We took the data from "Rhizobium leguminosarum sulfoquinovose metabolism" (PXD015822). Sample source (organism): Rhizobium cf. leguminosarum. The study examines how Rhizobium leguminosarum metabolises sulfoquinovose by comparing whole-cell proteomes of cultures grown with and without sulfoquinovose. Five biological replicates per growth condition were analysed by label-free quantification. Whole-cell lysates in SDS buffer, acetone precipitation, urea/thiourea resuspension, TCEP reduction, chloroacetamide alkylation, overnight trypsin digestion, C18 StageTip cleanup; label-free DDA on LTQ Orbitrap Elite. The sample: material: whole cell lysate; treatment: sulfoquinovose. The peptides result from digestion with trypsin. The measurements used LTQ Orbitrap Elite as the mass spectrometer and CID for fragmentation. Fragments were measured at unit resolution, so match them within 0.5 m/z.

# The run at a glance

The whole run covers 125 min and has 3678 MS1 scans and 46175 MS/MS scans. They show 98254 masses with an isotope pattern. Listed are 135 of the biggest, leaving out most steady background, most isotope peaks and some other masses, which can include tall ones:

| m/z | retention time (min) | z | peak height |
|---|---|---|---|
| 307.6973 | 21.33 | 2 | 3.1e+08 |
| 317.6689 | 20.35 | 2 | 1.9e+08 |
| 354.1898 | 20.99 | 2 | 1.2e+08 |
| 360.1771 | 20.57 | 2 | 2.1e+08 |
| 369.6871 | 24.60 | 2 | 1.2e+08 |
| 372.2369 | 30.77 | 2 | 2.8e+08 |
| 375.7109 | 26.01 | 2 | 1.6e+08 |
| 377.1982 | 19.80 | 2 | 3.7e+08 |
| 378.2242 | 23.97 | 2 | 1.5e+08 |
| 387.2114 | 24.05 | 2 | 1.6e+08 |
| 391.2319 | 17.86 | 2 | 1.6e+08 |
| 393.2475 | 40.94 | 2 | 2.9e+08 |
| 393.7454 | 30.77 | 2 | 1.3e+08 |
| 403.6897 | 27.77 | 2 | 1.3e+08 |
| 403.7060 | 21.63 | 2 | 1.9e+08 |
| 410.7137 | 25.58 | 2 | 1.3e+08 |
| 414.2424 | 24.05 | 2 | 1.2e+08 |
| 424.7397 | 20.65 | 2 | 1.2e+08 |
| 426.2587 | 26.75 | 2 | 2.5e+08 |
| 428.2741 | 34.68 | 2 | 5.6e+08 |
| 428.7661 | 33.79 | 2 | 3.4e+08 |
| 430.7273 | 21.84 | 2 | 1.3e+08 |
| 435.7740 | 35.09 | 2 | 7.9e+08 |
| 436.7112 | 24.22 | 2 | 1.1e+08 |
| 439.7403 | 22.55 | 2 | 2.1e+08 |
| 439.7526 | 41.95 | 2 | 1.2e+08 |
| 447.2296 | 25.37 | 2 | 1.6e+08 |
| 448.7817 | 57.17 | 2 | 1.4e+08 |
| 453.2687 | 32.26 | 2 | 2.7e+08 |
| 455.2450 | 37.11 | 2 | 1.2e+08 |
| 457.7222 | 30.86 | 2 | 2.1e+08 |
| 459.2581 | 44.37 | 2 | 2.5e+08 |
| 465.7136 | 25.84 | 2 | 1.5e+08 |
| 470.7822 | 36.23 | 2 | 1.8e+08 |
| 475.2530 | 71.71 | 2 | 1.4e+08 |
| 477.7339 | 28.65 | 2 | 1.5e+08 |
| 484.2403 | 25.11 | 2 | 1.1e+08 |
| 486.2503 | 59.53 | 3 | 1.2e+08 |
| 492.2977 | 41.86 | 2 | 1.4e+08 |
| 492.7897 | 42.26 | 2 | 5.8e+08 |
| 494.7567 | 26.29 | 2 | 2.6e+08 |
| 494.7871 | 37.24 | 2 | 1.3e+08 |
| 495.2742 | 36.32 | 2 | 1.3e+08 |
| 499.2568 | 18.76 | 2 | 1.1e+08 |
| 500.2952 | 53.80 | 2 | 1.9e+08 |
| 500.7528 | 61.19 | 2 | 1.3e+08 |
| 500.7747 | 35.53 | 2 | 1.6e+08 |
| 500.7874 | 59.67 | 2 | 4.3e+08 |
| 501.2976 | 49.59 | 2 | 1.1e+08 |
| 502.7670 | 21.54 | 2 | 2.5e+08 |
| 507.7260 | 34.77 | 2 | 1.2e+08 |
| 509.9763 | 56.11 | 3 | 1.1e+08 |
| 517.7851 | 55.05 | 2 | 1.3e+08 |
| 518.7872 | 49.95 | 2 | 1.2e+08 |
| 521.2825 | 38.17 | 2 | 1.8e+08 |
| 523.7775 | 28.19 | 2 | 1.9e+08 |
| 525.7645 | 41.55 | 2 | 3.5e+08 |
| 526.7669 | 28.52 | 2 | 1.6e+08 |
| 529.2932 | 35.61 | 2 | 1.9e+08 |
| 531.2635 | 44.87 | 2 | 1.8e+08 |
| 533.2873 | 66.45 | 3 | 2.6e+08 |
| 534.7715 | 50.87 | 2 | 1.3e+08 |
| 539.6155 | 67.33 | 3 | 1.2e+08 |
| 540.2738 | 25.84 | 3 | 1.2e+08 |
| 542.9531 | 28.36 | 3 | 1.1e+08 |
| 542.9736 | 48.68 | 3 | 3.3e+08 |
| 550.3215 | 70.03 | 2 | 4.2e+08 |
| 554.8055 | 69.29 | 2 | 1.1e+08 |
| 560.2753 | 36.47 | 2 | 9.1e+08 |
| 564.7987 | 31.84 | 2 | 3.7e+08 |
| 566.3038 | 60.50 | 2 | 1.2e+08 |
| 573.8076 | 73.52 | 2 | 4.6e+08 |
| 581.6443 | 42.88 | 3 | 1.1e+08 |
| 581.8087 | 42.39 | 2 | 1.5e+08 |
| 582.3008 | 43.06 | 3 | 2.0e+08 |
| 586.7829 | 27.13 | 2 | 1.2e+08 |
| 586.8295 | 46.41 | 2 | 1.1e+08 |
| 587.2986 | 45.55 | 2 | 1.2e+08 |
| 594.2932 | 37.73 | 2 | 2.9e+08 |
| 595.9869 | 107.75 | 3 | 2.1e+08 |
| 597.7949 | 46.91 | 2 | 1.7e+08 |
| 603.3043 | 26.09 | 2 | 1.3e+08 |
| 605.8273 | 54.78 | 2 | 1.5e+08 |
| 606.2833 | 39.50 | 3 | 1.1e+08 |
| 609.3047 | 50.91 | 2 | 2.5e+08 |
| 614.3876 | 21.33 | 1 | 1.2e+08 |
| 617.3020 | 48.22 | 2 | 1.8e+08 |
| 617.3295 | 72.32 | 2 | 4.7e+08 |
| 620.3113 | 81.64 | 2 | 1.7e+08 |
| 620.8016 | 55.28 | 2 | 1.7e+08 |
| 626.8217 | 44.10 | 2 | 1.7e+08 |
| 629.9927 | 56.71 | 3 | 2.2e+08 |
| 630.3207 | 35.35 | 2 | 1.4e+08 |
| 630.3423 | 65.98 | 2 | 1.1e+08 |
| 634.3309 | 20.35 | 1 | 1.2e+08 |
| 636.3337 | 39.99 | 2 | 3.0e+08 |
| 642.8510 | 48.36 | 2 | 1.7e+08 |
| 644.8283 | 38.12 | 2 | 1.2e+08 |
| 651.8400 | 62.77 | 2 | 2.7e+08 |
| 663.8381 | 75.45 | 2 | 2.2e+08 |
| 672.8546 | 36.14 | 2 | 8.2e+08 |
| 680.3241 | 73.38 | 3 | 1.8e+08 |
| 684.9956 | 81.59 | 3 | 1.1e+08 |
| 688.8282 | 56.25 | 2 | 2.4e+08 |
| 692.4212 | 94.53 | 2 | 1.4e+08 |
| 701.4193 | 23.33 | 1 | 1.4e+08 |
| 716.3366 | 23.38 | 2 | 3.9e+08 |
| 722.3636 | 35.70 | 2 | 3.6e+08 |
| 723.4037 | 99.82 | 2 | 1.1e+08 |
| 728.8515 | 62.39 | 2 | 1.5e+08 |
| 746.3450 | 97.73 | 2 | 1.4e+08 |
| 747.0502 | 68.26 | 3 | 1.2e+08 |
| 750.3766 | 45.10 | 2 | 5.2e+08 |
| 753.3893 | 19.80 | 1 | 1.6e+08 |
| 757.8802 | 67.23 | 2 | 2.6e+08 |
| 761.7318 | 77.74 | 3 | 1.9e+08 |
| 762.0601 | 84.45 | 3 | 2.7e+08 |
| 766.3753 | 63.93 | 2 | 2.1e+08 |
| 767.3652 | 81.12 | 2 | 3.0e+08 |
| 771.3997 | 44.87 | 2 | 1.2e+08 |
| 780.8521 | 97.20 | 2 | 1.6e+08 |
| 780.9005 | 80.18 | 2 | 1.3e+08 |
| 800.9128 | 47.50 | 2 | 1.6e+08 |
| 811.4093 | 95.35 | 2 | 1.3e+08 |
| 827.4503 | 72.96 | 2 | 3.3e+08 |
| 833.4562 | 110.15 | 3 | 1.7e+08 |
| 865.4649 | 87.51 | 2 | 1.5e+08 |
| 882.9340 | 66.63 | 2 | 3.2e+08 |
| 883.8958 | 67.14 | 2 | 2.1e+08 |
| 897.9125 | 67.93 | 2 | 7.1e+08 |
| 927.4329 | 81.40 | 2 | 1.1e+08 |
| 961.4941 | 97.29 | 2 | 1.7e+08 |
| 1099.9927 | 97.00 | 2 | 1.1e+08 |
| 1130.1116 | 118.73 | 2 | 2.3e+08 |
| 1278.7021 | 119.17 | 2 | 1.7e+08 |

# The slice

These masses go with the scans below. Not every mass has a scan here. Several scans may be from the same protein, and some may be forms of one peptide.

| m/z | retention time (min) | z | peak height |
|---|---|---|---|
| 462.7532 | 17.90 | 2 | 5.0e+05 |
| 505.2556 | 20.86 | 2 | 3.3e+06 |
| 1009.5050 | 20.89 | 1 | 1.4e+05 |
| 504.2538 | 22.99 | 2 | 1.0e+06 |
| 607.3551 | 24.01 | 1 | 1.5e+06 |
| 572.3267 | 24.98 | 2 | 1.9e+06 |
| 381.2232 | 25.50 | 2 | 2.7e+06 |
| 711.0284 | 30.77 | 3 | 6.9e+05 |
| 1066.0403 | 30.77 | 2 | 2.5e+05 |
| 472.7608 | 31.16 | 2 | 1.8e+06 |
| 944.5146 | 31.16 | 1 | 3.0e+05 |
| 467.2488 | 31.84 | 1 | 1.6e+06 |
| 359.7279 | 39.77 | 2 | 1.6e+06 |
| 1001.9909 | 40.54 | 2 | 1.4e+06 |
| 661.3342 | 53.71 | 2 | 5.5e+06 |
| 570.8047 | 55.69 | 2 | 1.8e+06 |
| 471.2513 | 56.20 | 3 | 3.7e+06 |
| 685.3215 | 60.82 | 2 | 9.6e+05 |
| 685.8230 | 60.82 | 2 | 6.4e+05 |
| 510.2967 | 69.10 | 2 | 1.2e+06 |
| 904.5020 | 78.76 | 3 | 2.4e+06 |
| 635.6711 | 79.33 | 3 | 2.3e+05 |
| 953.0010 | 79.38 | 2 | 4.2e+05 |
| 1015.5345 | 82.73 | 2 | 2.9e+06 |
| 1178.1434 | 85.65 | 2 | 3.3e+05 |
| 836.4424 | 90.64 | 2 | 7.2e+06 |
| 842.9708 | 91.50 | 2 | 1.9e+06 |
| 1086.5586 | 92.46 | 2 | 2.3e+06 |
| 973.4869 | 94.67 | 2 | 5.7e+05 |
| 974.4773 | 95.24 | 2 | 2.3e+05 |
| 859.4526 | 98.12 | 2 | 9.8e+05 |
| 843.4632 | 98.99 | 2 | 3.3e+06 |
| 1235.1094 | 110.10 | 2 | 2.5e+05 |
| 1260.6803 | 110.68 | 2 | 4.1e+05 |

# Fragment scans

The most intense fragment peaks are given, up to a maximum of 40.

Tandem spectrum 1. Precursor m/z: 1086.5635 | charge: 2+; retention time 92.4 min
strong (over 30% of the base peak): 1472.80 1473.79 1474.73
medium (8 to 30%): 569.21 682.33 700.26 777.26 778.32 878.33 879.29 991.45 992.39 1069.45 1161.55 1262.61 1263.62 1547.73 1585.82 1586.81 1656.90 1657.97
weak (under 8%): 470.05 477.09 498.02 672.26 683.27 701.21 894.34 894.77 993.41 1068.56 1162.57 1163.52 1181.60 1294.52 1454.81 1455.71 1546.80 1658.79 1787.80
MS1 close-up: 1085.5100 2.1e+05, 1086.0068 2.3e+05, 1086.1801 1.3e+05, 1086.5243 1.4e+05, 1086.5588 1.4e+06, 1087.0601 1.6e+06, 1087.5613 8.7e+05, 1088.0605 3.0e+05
Explained peaks:
477.09 y_5
777.26 y_8 +GNE
878.33 y_9 +T
991.45 y_10 +L
1161.55 y_12 +AV
1262.61 y_13 +T
1472.80 y_15 +PL
1585.82 y_16 +L
1656.90 y_17 +A
700.26 b_7
1181.60 b_12
1454.81 y_15-H2O
569.21 b_6-H2O
682.33 b_7-H2O
1163.52 b_12-H2O
672.26 a_7
701.21 b_7 isotope
778.32 y_8 isotope
879.29 y_9 isotope
992.39 y_10 isotope
1162.57 y_12 isotope
1263.62 y_13 isotope
1473.79 y_15 isotope
1586.81 y_16 isotope
1657.97 y_17 isotope
Shortlist:
  ETEGVALPLTAVLTGNEGSSAR (0.90)

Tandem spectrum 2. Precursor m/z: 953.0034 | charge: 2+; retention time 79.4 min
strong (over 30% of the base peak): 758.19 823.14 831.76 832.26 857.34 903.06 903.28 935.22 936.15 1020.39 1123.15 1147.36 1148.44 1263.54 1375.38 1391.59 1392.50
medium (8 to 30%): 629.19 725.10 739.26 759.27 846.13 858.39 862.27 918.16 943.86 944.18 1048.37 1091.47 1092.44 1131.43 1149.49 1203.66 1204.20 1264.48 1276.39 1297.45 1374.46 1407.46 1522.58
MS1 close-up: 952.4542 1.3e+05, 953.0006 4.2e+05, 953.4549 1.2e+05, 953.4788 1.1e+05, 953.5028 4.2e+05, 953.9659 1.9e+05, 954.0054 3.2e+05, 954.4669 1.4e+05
Explained peaks:
629.19 y_6
758.19 y_7 +E
857.34 y_8 +V
1020.39 y_9 +Y
1091.47 y_10 +A
1148.44 y_11 +G
1263.54 y_12 +D
1391.59 y_13 +Q
832.26 y_16++ +TGI
1048.37 b_10
1147.36 b_11 +V
1276.39 b_12 +E
1375.38 b_13 +V
1131.43 y_11-NH3
1374.46 y_13-NH3
739.26 b_7-H2O
943.86 precursor-H2O++
759.27 y_7 isotope
858.39 y_8 isotope
1092.44 y_10 isotope
1149.49 y_11 isotope
1264.48 y_12 isotope
1392.50 y_13 isotope
Shortlist:
  IETGIQDGAYVEVVNGLK (0.99)

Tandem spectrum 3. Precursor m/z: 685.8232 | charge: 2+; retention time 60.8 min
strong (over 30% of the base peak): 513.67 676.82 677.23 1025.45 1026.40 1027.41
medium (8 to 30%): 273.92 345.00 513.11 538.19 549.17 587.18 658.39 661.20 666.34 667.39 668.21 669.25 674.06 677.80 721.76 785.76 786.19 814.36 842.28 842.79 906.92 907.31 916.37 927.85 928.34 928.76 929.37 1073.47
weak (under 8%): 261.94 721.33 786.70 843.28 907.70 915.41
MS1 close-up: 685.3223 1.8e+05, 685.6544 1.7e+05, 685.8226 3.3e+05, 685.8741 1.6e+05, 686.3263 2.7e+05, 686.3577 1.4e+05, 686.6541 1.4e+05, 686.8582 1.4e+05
Explained peaks:
261.94 y_2 +SR
538.19 y_4 +YI
666.34 y_6 +GA
928.34 y_8 +DF
1025.45 y_9 +P
513.67 y_9++
273.92 b_3 +TGD
345.00 b_4 +A
814.36 b_9-H2O
677.23 precursor-NH3++
Shortlist:
  TGDAPDFGAYISR selected as M+1 (0.99)

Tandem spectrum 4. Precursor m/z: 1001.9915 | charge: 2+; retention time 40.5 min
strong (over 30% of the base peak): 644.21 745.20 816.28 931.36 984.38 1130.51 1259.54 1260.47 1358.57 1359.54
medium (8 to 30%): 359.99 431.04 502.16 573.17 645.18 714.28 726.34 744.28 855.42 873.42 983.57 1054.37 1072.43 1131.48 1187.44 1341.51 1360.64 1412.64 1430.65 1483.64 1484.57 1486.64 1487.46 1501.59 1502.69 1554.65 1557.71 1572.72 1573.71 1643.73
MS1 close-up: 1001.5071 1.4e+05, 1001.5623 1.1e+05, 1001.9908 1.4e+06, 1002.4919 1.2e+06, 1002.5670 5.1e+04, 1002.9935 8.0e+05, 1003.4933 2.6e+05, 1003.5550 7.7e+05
Explained peaks:
359.99 y_3 +NAR
431.04 y_4 +A
502.16 y_5 +A
573.17 y_6 +A
644.21 y_7 +A
745.20 y_8 +T
816.28 y_9 +A
931.36 y_10 +D
1130.51 y_12 +QA
1259.54 y_13 +E
1358.57 y_14 +V
1486.64 y_15 +Q
1557.71 y_16 +A
645.18 b_7
744.28 b_8 +V
873.42 b_9 +E
1072.43 b_11 +QA
1187.44 b_12 +D
1430.65 b_15 +ATA
1501.59 b_16 +A
1572.72 b_17 +A
1643.73 b_18 +A
726.34 b_8-H2O
855.42 b_9-H2O
1054.37 b_11-H2O
1412.64 b_15-H2O
1483.64 b_16-H2O
1484.57 b_16-NH3
1554.65 b_17-H2O
984.38 b_10-NH3 or y_11-H2O
1341.51 b_14-H2O or y_14-NH3
1131.48 y_12 isotope
1260.47 y_13 isotope
1487.46 y_15 isotope
1502.69 b_16 isotope
1573.71 b_17 isotope
Shortlist:
  GTVSTAQVEQADATAAAANAR (0.99)

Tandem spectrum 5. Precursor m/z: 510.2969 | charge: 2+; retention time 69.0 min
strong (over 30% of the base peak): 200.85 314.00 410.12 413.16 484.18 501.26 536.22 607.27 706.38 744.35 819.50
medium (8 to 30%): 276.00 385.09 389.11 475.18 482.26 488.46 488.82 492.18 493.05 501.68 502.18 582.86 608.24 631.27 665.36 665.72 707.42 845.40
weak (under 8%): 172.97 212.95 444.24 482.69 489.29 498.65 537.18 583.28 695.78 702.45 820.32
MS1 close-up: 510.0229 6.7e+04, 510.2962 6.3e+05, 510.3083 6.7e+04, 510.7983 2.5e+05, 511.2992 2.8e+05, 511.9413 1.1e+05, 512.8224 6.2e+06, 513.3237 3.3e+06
Explained peaks:
276.00 y_2 +TR
389.11 y_3 +L
536.22 y_4 +F
607.27 y_5 +A
706.38 y_6 +V
819.50 y_7 +I
410.12 y_7++
475.18 y_8++ +E
314.00 b_3 +AEI
413.16 b_4 +V
484.18 b_5 +A
631.27 b_6 +F
744.35 b_7 +L
845.40 b_8 +T
172.97 a_2
501.26 precursor-H2O++
537.18 y_4 isotope
608.24 y_5 isotope
707.42 y_6 isotope
820.32 y_7 isotope
Shortlist:
  AEIVAFLTR (0.99)

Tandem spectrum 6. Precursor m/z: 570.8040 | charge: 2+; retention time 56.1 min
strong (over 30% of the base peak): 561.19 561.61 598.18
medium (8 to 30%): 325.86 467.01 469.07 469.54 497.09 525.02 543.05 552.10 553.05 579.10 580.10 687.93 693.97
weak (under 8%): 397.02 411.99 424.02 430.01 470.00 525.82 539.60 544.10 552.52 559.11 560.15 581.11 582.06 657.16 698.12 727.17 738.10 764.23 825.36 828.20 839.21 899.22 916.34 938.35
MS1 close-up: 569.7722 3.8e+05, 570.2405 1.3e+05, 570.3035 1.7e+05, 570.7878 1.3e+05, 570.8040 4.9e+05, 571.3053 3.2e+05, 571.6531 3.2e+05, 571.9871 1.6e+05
Explained peaks:
467.01 y_3 +YER
580.10 y_4 +I
727.17 y_5 +F
828.20 y_6 +T
899.22 y_7 +A
561.19 b_5
397.02 b_4-NH3
543.05 b_5-H2O
657.16 b_6-NH3
938.35 a_8
561.61 precursor-H2O++
581.11 y_4 isotope
Shortlist:
  QLATFIYER (0.60)

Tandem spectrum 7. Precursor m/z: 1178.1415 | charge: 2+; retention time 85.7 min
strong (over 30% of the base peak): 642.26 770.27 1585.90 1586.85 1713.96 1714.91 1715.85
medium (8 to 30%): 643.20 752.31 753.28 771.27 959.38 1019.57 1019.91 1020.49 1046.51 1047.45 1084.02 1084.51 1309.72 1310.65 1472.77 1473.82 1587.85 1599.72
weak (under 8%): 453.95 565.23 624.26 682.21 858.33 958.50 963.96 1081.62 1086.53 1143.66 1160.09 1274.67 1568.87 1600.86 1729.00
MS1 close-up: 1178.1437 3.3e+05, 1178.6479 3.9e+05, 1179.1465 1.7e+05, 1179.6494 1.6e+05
Explained peaks:
642.26 y_6
770.27 y_7 +Q
1046.51 y_9 +YI
1274.67 y_11 +EV
1599.72 y_14 +PVE
1081.62 b_11
1309.72 b_13 +EV
1472.77 b_14 +Y
1585.90 b_15 +I
1713.96 b_16 +Q
1019.91 b_19++ +PQV
1084.51 b_20++ +E
624.26 y_6-H2O
752.31 y_7-H2O
1568.87 b_15-NH3
643.20 y_6 isotope
753.28 y_7-H2O isotope
771.27 y_7 isotope
1047.45 y_9 isotope
1310.65 b_13 isotope
1473.82 b_14 isotope
1586.85 b_15 isotope
1600.86 y_14 isotope
1714.91 b_16 isotope
Shortlist:
  VIGTGTVKPVEEVYIQPQVEGL (0.90)

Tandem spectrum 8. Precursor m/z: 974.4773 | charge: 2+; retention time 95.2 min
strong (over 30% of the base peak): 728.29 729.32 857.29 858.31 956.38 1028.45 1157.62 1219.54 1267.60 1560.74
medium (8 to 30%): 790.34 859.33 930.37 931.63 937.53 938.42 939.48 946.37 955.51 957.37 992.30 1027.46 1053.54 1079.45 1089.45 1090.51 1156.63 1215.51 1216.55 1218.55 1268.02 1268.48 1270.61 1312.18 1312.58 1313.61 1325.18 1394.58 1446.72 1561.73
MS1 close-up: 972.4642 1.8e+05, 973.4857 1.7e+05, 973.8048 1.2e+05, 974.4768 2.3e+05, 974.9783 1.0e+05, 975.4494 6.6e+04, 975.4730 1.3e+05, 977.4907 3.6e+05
Explained peaks:
728.29 y_6
857.29 y_7 +E
1027.46 y_9 +GI
1156.63 y_10 +E
790.34 b_8
1089.45 b_11 +EGI
1218.55 b_12 +E
Shortlist:
  AGFTGGWLEGIEPEEVVR selected as M+2 (0.35)

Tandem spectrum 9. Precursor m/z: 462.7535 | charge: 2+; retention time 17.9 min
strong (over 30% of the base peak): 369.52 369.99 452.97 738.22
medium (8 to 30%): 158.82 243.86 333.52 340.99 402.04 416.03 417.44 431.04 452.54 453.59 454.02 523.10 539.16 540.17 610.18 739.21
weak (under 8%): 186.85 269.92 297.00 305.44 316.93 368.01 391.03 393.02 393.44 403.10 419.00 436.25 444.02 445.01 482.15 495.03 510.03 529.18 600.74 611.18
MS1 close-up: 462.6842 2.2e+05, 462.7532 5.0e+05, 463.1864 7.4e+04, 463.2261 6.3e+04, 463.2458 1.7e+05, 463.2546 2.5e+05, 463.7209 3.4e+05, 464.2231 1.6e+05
Explained peaks:
402.04 y_4
539.16 y_5 +H
269.92 y_5++
610.18 y_6 +A
305.44 y_6++
340.99 y_7++ +A
738.22 y_8 +G
369.52 y_8++
419.00 y_9++ +V
186.85 b_2 +SV
243.86 b_3 +G
523.10 b_6 +AAH
297.00 b_4-H2O
368.01 b_5-H2O
158.82 a_2
453.59 precursor-H2O++
403.10 y_4 isotope
540.17 y_5 isotope
611.18 y_6 isotope
739.21 y_8 isotope
Shortlist:
  SVGAAHGIGR (0.99)

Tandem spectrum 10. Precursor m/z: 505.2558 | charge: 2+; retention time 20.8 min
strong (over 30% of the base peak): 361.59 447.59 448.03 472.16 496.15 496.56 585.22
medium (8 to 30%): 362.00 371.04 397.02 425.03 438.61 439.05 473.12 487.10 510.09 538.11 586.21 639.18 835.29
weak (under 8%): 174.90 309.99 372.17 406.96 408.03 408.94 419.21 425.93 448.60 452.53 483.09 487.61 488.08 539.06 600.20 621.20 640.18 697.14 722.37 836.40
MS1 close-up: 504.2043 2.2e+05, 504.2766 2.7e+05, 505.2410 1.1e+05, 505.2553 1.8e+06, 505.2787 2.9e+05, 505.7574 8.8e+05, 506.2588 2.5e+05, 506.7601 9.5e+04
Explained peaks:
174.90 y_1 +R
371.04 y_3 +PV
472.16 y_4 +T
585.22 y_5 +I
722.37 y_6 +H
361.59 y_6++
419.21 y_7++ +D
447.59 y_8++ +G
425.03 b_4
538.11 b_5 +I
639.18 b_6 +T
835.29 b_8 +PV
438.61 y_8-H2O++
406.96 b_4-H2O
408.03 b_4-NH3
621.20 b_6-H2O
397.02 a_4
510.09 a_5
496.56 precursor-H2O++
372.17 y_3 isotope
425.93 b_4 isotope
473.12 y_4 isotope
539.06 b_5 isotope
586.21 y_5 isotope
640.18 b_6 isotope
836.40 b_8 isotope
Shortlist:
  DGDHITPVR (0.99)

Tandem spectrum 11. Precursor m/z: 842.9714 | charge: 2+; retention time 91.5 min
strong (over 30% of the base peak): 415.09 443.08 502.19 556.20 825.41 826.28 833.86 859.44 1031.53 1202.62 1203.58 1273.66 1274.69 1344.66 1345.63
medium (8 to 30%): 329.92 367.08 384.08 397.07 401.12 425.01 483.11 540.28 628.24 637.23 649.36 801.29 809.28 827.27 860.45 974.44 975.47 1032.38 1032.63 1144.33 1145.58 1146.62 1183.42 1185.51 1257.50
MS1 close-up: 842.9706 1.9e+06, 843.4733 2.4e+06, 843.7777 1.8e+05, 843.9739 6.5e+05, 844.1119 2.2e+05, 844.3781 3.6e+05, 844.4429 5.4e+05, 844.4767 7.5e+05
Explained peaks:
401.12 y_3 +IIR
502.19 y_4 +T
649.36 y_5 +F
859.44 y_7 +PL
974.44 y_8 +D
1031.53 y_9 +G
1145.58 y_10 +N
1202.62 y_11 +G
1273.66 y_12 +A
1344.66 y_13 +A
483.11 b_6
540.28 b_7 +G
1183.42 b_13
1185.51 y_11-NH3
628.24 y_12-H2O++
809.28 b_10-NH3
637.23 b_8-NH3 or y_12++
833.86 precursor-H2O++
860.45 y_7 isotope
1032.38 y_9 isotope
1146.62 y_10 isotope
1274.69 y_12 isotope
1345.63 y_13 isotope
Shortlist:
  VGAIAAGNGDPLFTIIR (0.50)
  VGAIAAGNGDPLFTLIR (0.50)
The I/L forms fit the peaks equally well.

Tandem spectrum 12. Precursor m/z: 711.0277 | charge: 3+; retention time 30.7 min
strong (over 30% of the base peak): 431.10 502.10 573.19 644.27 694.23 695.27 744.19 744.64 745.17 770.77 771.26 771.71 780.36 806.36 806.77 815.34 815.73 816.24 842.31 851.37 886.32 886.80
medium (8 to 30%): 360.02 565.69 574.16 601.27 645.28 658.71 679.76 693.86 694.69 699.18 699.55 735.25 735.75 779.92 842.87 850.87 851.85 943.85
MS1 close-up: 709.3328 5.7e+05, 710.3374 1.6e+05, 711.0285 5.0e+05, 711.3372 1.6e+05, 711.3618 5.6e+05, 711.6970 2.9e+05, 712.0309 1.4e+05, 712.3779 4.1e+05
Compared with scan 4, this peptide measures about 128.09 Da heavier. Shared peaks include that scan's y_3, y_4, y_5, y_6, y_7 and y_8.
Explained peaks:
360.02 y_3 +NAR
431.10 y_4 +A
502.10 y_5 +A
573.19 y_6 +A
644.27 y_7 +A
745.17 y_8 +T
679.76 y_14++
601.27 b_12++
658.71 b_13++ +D
694.23 b_14++ +A
744.64 b_15++ +T
780.36 b_16++ +A
815.34 b_17++ +A
851.37 b_18++ +A
886.80 b_19++ +A
943.85 b_20++ +N
565.69 y_12++ or b_11++
Shortlist:
  KGTVSTAQVEQADATAAAANAR (0.99)

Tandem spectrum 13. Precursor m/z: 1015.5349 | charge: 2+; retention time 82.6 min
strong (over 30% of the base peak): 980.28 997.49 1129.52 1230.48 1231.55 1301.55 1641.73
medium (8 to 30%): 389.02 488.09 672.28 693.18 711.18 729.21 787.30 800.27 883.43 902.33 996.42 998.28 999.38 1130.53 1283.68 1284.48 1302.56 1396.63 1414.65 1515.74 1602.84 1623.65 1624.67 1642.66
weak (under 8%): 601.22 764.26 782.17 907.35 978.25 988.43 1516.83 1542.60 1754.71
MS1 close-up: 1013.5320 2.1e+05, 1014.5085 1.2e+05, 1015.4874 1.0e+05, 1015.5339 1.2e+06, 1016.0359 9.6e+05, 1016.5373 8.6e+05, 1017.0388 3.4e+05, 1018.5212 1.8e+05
Explained peaks:
389.02 y_3 +LEK
488.09 y_4 +V
601.22 y_5 +L
672.28 y_6 +A
787.30 y_7 +D
902.33 y_8 +D
1129.52 y_10 +LN
1230.48 y_11 +T
1301.55 y_12 +A
1414.65 y_13 +L
1515.74 y_14 +T
1602.84 y_15 +S
729.21 b_7
800.27 b_8 +A
1542.60 b_15
1641.73 b_16 +V
1754.71 b_17 +L
1284.48 y_12-NH3
1396.63 y_13-H2O
711.18 b_7-H2O
782.17 b_8-H2O
883.43 b_9-H2O
996.42 b_10-H2O
1623.65 b_16-H2O
1624.67 b_16-NH3
1130.53 y_10 isotope
1231.55 y_11 isotope
1302.56 y_12 isotope
1516.83 y_14 isotope
1642.66 b_16 isotope
Shortlist:
  VQAESTLATLNDDALVLEK (0.99)

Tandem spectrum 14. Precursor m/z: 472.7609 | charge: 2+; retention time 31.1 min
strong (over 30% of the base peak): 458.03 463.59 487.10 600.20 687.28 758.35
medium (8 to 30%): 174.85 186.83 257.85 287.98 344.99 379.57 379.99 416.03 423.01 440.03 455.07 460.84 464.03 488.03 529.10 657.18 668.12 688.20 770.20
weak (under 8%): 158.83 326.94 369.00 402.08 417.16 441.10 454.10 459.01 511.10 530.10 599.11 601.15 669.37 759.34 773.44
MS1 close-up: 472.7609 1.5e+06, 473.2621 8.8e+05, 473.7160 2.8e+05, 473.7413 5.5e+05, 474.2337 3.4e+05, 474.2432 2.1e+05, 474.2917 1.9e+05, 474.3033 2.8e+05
Explained peaks:
174.85 y_1 +R
287.98 y_2 +L
416.03 y_3 +Q
487.10 y_4 +A
600.20 y_5 +L
687.28 y_6 +S
758.35 y_7 +A
379.57 y_7++
186.83 b_2 +GE
257.85 b_3 +A
344.99 b_4 +S
458.03 b_5 +L
529.10 b_6 +A
657.18 b_7 +Q
770.20 b_8 +L
326.94 b_4-H2O
440.03 b_5-H2O
511.10 b_6-H2O
158.83 a_2
463.59 precursor-H2O++
417.16 y_3 isotope
441.10 b_5-H2O isotope
459.01 b_5 isotope
488.03 y_4 isotope
530.10 b_6 isotope
601.15 y_5 isotope
688.20 y_6 isotope
759.34 y_7 isotope
Shortlist:
  GEASLAQLR (0.99)

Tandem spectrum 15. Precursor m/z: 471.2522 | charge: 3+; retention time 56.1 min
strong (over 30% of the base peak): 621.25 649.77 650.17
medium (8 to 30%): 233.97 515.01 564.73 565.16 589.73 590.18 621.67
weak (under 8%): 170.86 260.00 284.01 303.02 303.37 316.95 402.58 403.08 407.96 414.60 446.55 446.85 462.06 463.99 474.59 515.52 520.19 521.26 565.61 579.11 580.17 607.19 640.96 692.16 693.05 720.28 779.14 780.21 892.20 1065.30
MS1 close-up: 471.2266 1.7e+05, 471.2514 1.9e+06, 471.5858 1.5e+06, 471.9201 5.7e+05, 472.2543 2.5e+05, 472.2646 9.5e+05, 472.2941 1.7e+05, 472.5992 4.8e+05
Explained peaks:
233.97 y_2 +SK
463.99 y_4 +DD
579.11 y_5 +D
692.16 y_6 +I
779.14 y_7 +S
892.20 y_8 +I
446.55 y_8++
515.01 y_9++ +H
564.73 y_10++ +V
621.25 y_11++ +L
649.77 y_12++ +G
170.86 b_2 +LG
284.01 b_3 +L
520.19 b_5 +VH
720.28 b_7 +IS
474.59 b_9++ +ID
589.73 b_11++ +DD
521.26 b_5 isotope
580.17 y_5 isotope
780.21 y_7 isotope
Shortlist:
  LGLVHISIDDDSK (0.99)

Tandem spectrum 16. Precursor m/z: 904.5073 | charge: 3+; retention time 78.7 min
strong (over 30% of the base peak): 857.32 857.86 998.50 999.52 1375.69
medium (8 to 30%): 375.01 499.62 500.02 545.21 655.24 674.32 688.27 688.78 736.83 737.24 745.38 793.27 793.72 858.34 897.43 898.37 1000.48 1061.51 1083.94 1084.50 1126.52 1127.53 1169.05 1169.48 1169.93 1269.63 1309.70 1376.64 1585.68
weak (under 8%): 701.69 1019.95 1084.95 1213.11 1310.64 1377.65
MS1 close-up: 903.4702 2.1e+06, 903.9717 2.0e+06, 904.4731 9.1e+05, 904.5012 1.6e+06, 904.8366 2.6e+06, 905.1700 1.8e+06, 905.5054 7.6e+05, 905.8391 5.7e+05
Relative to scan 7, the neutral mass is about 356.23 Da heavier. Recurring here: scan 7's b_13, b_15, b_19++ and b_20++. Moved by the same mass: that scan's y_6 to 998.50 (y_9 here), y_7 to 1126.52 (y_10 here).
Explained peaks:
375.01 y_3 +SIR
545.21 y_5 +GL
674.32 y_6 +E
998.50 y_9 +PQV
500.02 y_9++
1126.52 y_10 +Q
701.69 y_12++ +YI
1309.70 b_13
655.24 b_13++
737.24 b_14++ +Y
1585.68 b_15 +I
793.27 b_15++
857.32 b_16++ +Q
1019.95 b_19++ +PQV
1084.50 b_20++ +E
1169.48 b_22++ +GL
1269.63 b_24++ +SI
897.43 b_17-H2O++ or b_17-NH3++
999.52 y_9 isotope
1127.53 y_10 isotope
1310.64 b_13 isotope
Shortlist:
  VIGTGTVKPVEEVYIQPQVEGLSIR (0.90)

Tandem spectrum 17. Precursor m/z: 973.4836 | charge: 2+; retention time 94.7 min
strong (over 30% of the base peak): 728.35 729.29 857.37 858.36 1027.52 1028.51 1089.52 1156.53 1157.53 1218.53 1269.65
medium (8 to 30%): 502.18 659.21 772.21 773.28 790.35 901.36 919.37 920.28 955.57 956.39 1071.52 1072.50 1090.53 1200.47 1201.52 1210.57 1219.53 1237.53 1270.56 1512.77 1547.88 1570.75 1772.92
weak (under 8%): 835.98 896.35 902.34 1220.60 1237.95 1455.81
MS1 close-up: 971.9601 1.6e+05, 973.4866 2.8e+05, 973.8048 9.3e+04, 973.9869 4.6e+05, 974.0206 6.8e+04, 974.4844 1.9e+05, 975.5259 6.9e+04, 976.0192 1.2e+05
Explained peaks:
502.18 y_4
728.35 y_6 +PE
857.37 y_7 +E
1027.52 y_9 +GI
1156.53 y_10 +E
1269.65 y_11 +L
1455.81 y_12 +W
1512.77 y_13 +G
835.98 y_15++ +TG
790.35 b_8
919.37 b_9 +E
1089.52 b_11 +GI
1218.53 b_12 +E
659.21 b_7-H2O
772.21 b_8-H2O
901.36 b_9-H2O
1071.52 b_11-H2O
1200.47 b_12-H2O
729.29 y_6 isotope
773.28 b_8-H2O isotope
858.36 y_7 isotope
1028.51 y_9 isotope
1072.50 b_11-H2O isotope
1090.53 b_11 isotope
1157.53 y_10 isotope
1201.52 b_12-H2O isotope
1219.53 b_12 isotope
1270.56 y_11 isotope
Shortlist:
  AGFTGGWLEGIEPEEVVR (0.99)

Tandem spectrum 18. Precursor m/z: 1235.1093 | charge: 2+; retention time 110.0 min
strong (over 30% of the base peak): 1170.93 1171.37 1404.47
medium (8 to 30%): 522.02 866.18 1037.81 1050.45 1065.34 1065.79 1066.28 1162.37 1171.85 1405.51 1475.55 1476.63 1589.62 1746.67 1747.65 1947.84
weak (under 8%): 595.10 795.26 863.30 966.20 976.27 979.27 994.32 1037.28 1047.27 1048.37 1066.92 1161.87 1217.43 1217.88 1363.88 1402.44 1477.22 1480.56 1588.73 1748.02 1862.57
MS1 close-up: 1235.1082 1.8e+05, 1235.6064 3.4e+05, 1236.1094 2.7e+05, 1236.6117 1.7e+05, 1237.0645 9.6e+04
Explained peaks:
522.02 y_4
795.26 y_6 +C(cam)L
866.18 y_7 +A
979.27 y_8 +L
1050.45 y_9 +A
1404.47 y_12 +PWA
1475.55 y_13 +A
1588.73 y_14 +I
1746.67 y_16 +GT
1037.81 y_19++ +PDD
1066.28 y_20++ +G
1171.37 y_22++ +PL
994.32 b_11
1065.34 b_12 +A
1162.37 b_13 +P
1947.84 b_20
863.30 b_10-H2O
976.27 b_11-H2O
1047.27 b_12-H2O
1048.37 b_12-NH3
1402.44 b_15-NH3
966.20 a_11
1405.51 y_12 isotope
1476.63 y_13 isotope
1589.62 y_14 isotope
1747.65 y_16 isotope
Shortlist:
  GAPLGPDDGTIAPWAALAC(cam)LPYDK (0.99)

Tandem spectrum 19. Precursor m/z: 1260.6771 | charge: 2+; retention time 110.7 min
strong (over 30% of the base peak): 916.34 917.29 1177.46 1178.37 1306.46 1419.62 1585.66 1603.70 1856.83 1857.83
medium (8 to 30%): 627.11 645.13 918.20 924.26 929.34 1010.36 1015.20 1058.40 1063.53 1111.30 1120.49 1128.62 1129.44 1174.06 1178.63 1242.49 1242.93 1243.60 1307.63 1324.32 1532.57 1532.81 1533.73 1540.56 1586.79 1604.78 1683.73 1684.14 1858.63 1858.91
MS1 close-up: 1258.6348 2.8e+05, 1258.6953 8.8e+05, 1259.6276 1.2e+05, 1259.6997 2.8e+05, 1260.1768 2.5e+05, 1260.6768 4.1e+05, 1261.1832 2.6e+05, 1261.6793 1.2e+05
Explained peaks:
916.34 y_9
1063.53 y_10 +F
1120.49 y_11 +G
1177.46 y_12 +G
1306.46 y_13 +E
1419.62 y_14 +L
1532.57 y_15 +L
1856.83 y_18 +PNL
929.34 y_18++
1010.36 y_19++ +Y
1111.30 y_21++ +TT
1603.70 b_15
645.13 b_6-H2O
1585.66 b_15-H2O
1683.73 b_16-NH3
917.29 y_9 isotope
1178.37 y_12 isotope
1307.63 y_13 isotope
1586.79 b_15-H2O isotope
1604.78 b_15 isotope
1857.83 y_18 isotope
Shortlist:
  ALLTTYPNLLLEGGFPGGFNPTVK selected as M+1 (0.90)

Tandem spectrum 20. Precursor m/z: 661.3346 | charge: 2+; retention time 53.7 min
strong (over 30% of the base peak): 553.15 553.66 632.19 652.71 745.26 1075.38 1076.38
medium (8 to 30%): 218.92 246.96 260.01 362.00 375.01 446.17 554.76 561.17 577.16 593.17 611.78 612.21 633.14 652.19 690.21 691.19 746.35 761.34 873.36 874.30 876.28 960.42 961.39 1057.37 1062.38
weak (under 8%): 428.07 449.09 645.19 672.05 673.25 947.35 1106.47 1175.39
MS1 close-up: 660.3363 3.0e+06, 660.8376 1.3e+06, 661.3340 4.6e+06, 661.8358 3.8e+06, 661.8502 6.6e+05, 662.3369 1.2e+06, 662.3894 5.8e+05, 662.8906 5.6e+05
Explained peaks:
260.01 y_2 +LK
375.01 y_3 +D
446.17 y_4 +A
561.17 y_5 +D
632.19 y_6 +A
745.26 y_7 +I
873.36 y_8 +Q
960.42 y_9 +S
1075.38 y_10 +D
612.21 y_11++ +F
246.96 b_2 +VF
362.00 b_3 +D
449.09 b_4 +S
577.16 b_5 +Q
690.21 b_6 +I
761.34 b_7 +A
876.28 b_8 +D
947.35 b_9 +A
1062.38 b_10 +D
1175.39 b_11 +L
1057.37 y_10-H2O
673.25 b_6-NH3
218.92 a_2
652.19 precursor-H2O++
633.14 y_6 isotope
691.19 b_6 isotope
746.35 y_7 isotope
874.30 y_8 isotope
961.39 y_9 isotope
1076.38 y_10 isotope
Shortlist:
  VFDSQIADADLK (0.99)

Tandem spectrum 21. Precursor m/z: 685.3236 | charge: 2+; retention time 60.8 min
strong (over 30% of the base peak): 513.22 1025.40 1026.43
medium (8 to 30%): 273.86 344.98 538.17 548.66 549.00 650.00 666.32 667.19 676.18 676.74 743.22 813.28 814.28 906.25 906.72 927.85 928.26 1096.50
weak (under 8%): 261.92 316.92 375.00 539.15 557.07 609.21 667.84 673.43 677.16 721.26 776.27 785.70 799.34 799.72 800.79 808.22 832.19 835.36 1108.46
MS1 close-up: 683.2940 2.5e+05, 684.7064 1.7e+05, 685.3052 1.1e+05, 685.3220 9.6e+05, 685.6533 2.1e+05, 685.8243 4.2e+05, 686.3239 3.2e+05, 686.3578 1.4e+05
Explained peaks:
261.92 y_2 +SR
375.00 y_3 +I
538.17 y_4 +Y
609.21 y_5 +A
666.32 y_6 +G
813.28 y_7 +F
928.26 y_8 +D
1025.40 y_9 +P
513.22 y_9++
1096.50 y_10 +A
548.66 y_10++
273.86 b_3 +TGD
344.98 b_4 +A
557.07 b_6 +PD
832.19 b_9 +FGA
1108.46 b_11 +YI
743.22 b_8-H2O
316.92 a_4
676.18 precursor-H2O++
1026.43 y_9 isotope
Shortlist:
  TGDAPDFGAYISR (0.99)

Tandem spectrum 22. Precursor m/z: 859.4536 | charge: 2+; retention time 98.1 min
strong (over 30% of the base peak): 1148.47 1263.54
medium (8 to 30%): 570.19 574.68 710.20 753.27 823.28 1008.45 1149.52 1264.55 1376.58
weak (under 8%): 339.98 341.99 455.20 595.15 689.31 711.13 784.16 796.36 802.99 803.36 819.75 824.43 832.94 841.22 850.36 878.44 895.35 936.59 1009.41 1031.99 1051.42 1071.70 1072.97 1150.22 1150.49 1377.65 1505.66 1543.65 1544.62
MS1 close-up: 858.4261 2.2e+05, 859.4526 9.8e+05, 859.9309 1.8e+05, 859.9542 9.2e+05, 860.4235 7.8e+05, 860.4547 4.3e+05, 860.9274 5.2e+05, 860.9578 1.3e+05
Explained peaks:
595.15 y_5
710.20 y_6 +D
823.28 y_7 +I
1051.42 y_9 +DL
1148.47 y_10 +P
574.68 y_10++
1263.54 y_11 +D
1376.58 y_12 +L
1505.66 y_13 +E
753.27 y_13++
802.99 y_14++ +V
341.99 b_3 +IVE
455.20 b_4 +L
570.19 b_5 +D
895.35 b_8 +PDL
1008.45 b_9 +I
1543.65 b_14
850.36 precursor-H2O++
711.13 y_6 isotope
824.43 y_7 isotope
1009.41 b_9 isotope
1149.52 y_10 isotope
1264.55 y_11 isotope
1377.65 y_12 isotope
1544.62 b_14 isotope
Shortlist:
  IVELDPDLIDSSFVR (0.99)

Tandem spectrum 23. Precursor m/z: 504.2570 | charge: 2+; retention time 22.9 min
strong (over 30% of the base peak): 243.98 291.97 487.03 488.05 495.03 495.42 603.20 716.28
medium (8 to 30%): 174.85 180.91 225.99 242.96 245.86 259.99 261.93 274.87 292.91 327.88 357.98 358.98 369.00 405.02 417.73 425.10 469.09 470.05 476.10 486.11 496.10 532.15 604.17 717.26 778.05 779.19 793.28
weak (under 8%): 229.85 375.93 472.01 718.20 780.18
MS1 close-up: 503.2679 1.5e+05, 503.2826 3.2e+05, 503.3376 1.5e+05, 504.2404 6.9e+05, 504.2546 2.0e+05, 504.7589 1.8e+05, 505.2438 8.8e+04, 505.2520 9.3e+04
Explained peaks:
174.85 y_1 +R
369.00 y_3 +GH
532.15 y_4 +Y
603.20 y_5 +A
716.28 y_6 +I
291.97 b_2 +YQ
405.02 b_3 +I
476.10 b_4 +A
274.87 b_2-NH3
495.03 precursor-H2O++
604.17 y_5 isotope
717.26 y_6 isotope
Shortlist:
  YQIAYGHR (0.75)

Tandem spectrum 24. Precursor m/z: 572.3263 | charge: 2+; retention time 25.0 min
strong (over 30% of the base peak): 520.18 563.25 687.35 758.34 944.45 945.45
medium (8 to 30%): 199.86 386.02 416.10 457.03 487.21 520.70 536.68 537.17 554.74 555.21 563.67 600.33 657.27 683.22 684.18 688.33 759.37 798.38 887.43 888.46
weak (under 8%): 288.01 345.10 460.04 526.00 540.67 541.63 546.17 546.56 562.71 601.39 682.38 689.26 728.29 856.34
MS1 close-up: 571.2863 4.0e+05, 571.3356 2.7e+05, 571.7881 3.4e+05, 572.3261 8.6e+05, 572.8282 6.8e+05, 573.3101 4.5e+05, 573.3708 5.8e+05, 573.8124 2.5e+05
Compared with scan 14, this peptide measures about 199.13 Da heavier. Shared peaks include scan 14's y_2, y_3, y_4, y_5, y_6 and y_7. Moved by the same mass: scan 14's b_2 to 386.02 (b_4 here), b_3 to 457.03 (b_5 here), b_5 to 657.27 (b_7 here), b_6 to 728.29 (b_8 here), b_7 to 856.34 (b_9 here).
Explained peaks:
288.01 y_2 +LR
416.10 y_3 +Q
487.21 y_4 +A
600.33 y_5 +L
687.35 y_6 +S
758.34 y_7 +A
887.43 y_8 +E
944.45 y_9 +G
536.68 y_10++ +K
386.02 b_4
457.03 b_5 +A
657.27 b_7 +SL
728.29 b_8 +A
856.34 b_9 +Q
563.25 precursor-H2O++
601.39 y_5 isotope
688.33 y_6 isotope
759.37 y_7 isotope
945.45 y_9 isotope
Shortlist:
  AKGEASLAQLR (0.99)

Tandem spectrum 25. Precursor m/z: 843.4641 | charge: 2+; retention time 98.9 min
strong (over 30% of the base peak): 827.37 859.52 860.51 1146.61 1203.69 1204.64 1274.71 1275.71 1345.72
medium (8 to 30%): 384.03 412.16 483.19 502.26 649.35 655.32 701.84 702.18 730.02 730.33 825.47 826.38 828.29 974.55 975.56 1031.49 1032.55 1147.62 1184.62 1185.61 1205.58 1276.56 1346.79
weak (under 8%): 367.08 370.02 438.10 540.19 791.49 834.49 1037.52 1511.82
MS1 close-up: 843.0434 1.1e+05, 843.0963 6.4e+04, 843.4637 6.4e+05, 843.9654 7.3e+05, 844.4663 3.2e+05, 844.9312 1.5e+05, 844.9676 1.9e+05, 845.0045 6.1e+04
Explained peaks:
502.26 y_4
649.35 y_5 +F
859.52 y_7 +PL
974.55 y_8 +D
1031.49 y_9 +G
1146.61 y_10 +N(deam)
1203.69 y_11 +G
1274.71 y_12 +A
1345.72 y_13 +A
730.02 y_14++ +I
412.16 b_5
483.19 b_6 +A
540.19 b_7 +G
655.32 b_8 +N(deam)
827.37 b_10 +GD
1037.52 b_12 +PL
1184.62 b_13 +F
1185.61 y_11-H2O
834.49 precursor-H2O++
828.29 b_10 isotope
860.51 y_7 isotope
975.56 y_8 isotope
1032.55 y_9 isotope
1147.62 y_10 isotope
1204.64 y_11 isotope
1275.71 y_12 isotope
1346.79 y_13 isotope
Shortlist:
  VGAIAAGN(deam)GDPLFTIIR (0.50)
  VGAIAAGN(deam)GDPLFTLIR (0.50)
The I/L forms fit the peaks equally well.

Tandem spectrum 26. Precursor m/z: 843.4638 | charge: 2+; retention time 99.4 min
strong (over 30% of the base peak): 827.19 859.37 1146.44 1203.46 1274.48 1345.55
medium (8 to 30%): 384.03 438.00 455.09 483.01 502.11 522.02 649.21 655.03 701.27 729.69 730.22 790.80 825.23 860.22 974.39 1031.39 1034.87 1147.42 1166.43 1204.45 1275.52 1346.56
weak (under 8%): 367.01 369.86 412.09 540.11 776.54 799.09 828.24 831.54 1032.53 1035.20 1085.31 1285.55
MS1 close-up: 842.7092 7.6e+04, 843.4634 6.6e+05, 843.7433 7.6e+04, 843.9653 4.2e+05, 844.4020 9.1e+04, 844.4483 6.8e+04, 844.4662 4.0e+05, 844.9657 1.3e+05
Explained peaks:
502.11 y_4
649.21 y_5 +F
859.37 y_7 +PL
974.39 y_8 +D
1031.39 y_9 +G
1146.44 y_10 +N(deam)
1203.46 y_11 +G
1274.48 y_12 +A
1345.55 y_13 +A
729.69 y_14++ +I
412.09 b_5
483.01 b_6 +A
540.11 b_7 +G
655.03 b_8 +N(deam)
827.19 b_10 +GD
1285.55 b_14
522.02 b_7-H2O
1166.43 b_13-H2O
455.09 a_6
384.03 a_5 or y_3-NH3
828.24 b_10 isotope
860.22 y_7 isotope
1032.53 y_9 isotope
1147.42 y_10 isotope
1204.45 y_11 isotope
1275.52 y_12 isotope
1346.56 y_13 isotope
Shortlist:
  VGAIAAGN(deam)GDPLFTIIR (0.50)
  VGAIAAGN(deam)GDPLFTLIR (0.50)
The I/L forms fit the peaks equally well.

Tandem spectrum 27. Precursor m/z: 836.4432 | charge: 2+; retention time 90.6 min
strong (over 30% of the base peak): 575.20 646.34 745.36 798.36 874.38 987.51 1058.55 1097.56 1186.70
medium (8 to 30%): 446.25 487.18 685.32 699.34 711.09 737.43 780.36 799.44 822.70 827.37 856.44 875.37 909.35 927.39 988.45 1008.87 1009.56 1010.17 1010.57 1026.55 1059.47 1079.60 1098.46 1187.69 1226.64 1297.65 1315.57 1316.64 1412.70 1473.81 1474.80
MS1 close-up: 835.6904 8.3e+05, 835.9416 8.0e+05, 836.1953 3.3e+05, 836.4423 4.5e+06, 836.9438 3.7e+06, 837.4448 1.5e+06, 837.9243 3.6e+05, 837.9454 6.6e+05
Explained peaks:
446.25 y_4
575.20 y_5 +E
646.34 y_6 +A
745.36 y_7 +V
874.38 y_8 +E
987.51 y_9 +I
1058.55 y_10 +A
1186.70 y_11 +Q
1315.57 y_12 +E
1473.81 y_14 +SA
737.43 y_14++
685.32 b_7
798.36 b_8 +I
927.39 b_9 +E
1026.55 b_10 +V
1097.56 b_11 +A
1226.64 b_12 +E
1297.65 b_13 +A
1412.70 b_14 +D
856.44 y_8-H2O
780.36 b_8-H2O
909.35 b_9-H2O
1009.56 b_10-NH3
1079.60 b_11-H2O
827.37 precursor-H2O++
799.44 b_8 isotope
875.37 y_8 isotope
988.45 y_9 isotope
1059.47 y_10 isotope
1098.46 b_11 isotope
1187.69 y_11 isotope
1316.64 y_12 isotope
1474.80 y_14 isotope
Shortlist:
  VVSAEQAIEVAEADLK (0.99)

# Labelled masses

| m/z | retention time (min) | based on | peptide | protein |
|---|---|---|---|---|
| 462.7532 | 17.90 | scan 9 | SVGAAHGIGR | repB |
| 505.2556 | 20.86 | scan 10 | DGDHITPVR | Efflux RND transporter periplasmic adaptor subunit (A0A7Y2W8G3) |
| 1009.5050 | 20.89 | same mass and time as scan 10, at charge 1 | DGDHITPVR | Efflux RND transporter periplasmic adaptor subunit (A0A7Y2W8G3) |
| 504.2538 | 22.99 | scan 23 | YQIAYGHR (uncertain) | repB, if the peptide is right |
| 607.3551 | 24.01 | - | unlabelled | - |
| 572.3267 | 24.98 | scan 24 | AKGEASLAQLR | Efflux RND transporter periplasmic adaptor subunit (A0A7Y2W8G3) |
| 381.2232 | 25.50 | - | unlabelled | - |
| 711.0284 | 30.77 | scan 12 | KGTVSTAQVEQADATAAAANAR | Efflux RND transporter periplasmic adaptor subunit (A0A7Y2W8G3) |
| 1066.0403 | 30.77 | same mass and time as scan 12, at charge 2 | KGTVSTAQVEQADATAAAANAR | Efflux RND transporter periplasmic adaptor subunit (A0A7Y2W8G3) |
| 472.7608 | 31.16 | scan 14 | GEASLAQLR | Efflux RND transporter periplasmic adaptor subunit (A0A7Y2W8G3) |
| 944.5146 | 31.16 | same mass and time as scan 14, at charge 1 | GEASLAQLR | Efflux RND transporter periplasmic adaptor subunit (A0A7Y2W8G3) |
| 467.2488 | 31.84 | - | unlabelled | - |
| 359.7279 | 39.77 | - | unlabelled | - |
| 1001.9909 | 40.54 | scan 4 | GTVSTAQVEQADATAAAANAR | Efflux RND transporter periplasmic adaptor subunit (A0A7Y2W8G3) |
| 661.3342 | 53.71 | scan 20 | VFDSQIADADLK | Efflux RND transporter periplasmic adaptor subunit (A0A7Y2W8G3) |
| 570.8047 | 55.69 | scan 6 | QLATFIYER (uncertain) | Glycoamylase-like domain-containing protein (A0A7Y2R1W4), if the peptide is right |
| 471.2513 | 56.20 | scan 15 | LGLVHISIDDDSK | Efflux RND transporter periplasmic adaptor subunit (A0A7Y2W8G3) |
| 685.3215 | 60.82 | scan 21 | TGDAPDFGAYISR | repB |
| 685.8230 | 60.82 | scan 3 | TGDAPDFGAYISR selected as M+1 | repB |
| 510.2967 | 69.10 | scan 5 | AEIVAFLTR | Nuclear transport factor 2 family protein (A0A154IC26) |
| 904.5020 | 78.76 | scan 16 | VIGTGTVKPVEEVYIQPQVEGLSIR | Efflux RND transporter periplasmic adaptor subunit (A0A7Y2W8G3) |
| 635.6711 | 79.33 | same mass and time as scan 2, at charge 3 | IETGIQDGAYVEVVNGLK | Efflux RND transporter periplasmic adaptor subunit (A0A7Y2W8G3) |
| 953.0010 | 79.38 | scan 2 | IETGIQDGAYVEVVNGLK | Efflux RND transporter periplasmic adaptor subunit (A0A7Y2W8G3) |
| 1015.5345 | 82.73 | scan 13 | VQAESTLATLNDDALVLEK | Efflux RND transporter periplasmic adaptor subunit (A0A7Y2W8G3) |
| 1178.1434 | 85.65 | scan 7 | VIGTGTVKPVEEVYIQPQVEGL | Efflux RND transporter periplasmic adaptor subunit (A0A7Y2W8G3) |
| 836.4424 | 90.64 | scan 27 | VVSAEQAIEVAEADLK | Efflux RND transporter periplasmic adaptor subunit (A0A7Y2W8G3) |
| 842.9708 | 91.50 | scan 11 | VGAIAAGNGDPLFTIIR (I or L uncertain) | Efflux RND transporter periplasmic adaptor subunit (A0A7Y2W8G3) |
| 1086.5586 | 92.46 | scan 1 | ETEGVALPLTAVLTGNEGSSAR | Efflux RND transporter periplasmic adaptor subunit (A0A7Y2W8G3) |
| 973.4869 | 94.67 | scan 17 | AGFTGGWLEGIEPEEVVR | Glycoamylase-like domain-containing protein (A0A7Y2R1W4) |
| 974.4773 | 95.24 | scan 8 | AGFTGGWLEGIEPEEVVR selected as M+2 (only a guess) | Glycoamylase-like domain-containing protein (A0A7Y2R1W4), if the peptide is right |
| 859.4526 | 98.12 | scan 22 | IVELDPDLIDSSFVR | repB |
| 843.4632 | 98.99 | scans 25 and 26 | VGAIAAGN(deam)GDPLFTIIR (I or L uncertain) | Efflux RND transporter periplasmic adaptor subunit (A0A7Y2W8G3) |
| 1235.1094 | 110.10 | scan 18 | GAPLGPDDGTIAPWAALAC(cam)LPYDK | Glycoamylase-like domain-containing protein (A0A7Y2R1W4) |
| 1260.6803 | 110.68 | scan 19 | ALLTTYPNLLLEGGFPGGFNPTVK selected as M+1 | Glycoamylase-like domain-containing protein (A0A7Y2R1W4) |

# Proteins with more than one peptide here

- Scans 1, 2, 4, 7, 10, 11, 12, 13, 14, 15, 16, 20, 24, 25, 26 and 27: 14 peptides of Efflux RND transporter periplasmic adaptor subunit (HLI17_26185, A0A7Y2W8G3, Rhizobium laguerreae). These scans cover residues 55-79, 89-107, 115-125, 151-200, 221-237, 289-301, 316-337, 349-366 and 381-389 of its 396 residues.
- Scans 3, 9, 21 and 22: 3 peptides of Plasmid partitioning protein RepB (repB, A0A7Y2W365, Rhizobium laguerreae). These scans cover residues 62-76, 210-219 and 301-313 of its 331 residues. Scan 23 may belong here too.
- Scans 17, 18 and 19: 3 peptides of Glycoamylase-like domain-containing protein (HLI17_05915, A0A7Y2R1W4, Rhizobium laguerreae). These scans cover residues 320-343, 352-375 and 424-441 of its 444 residues. Scans 6 and 8 may belong here too.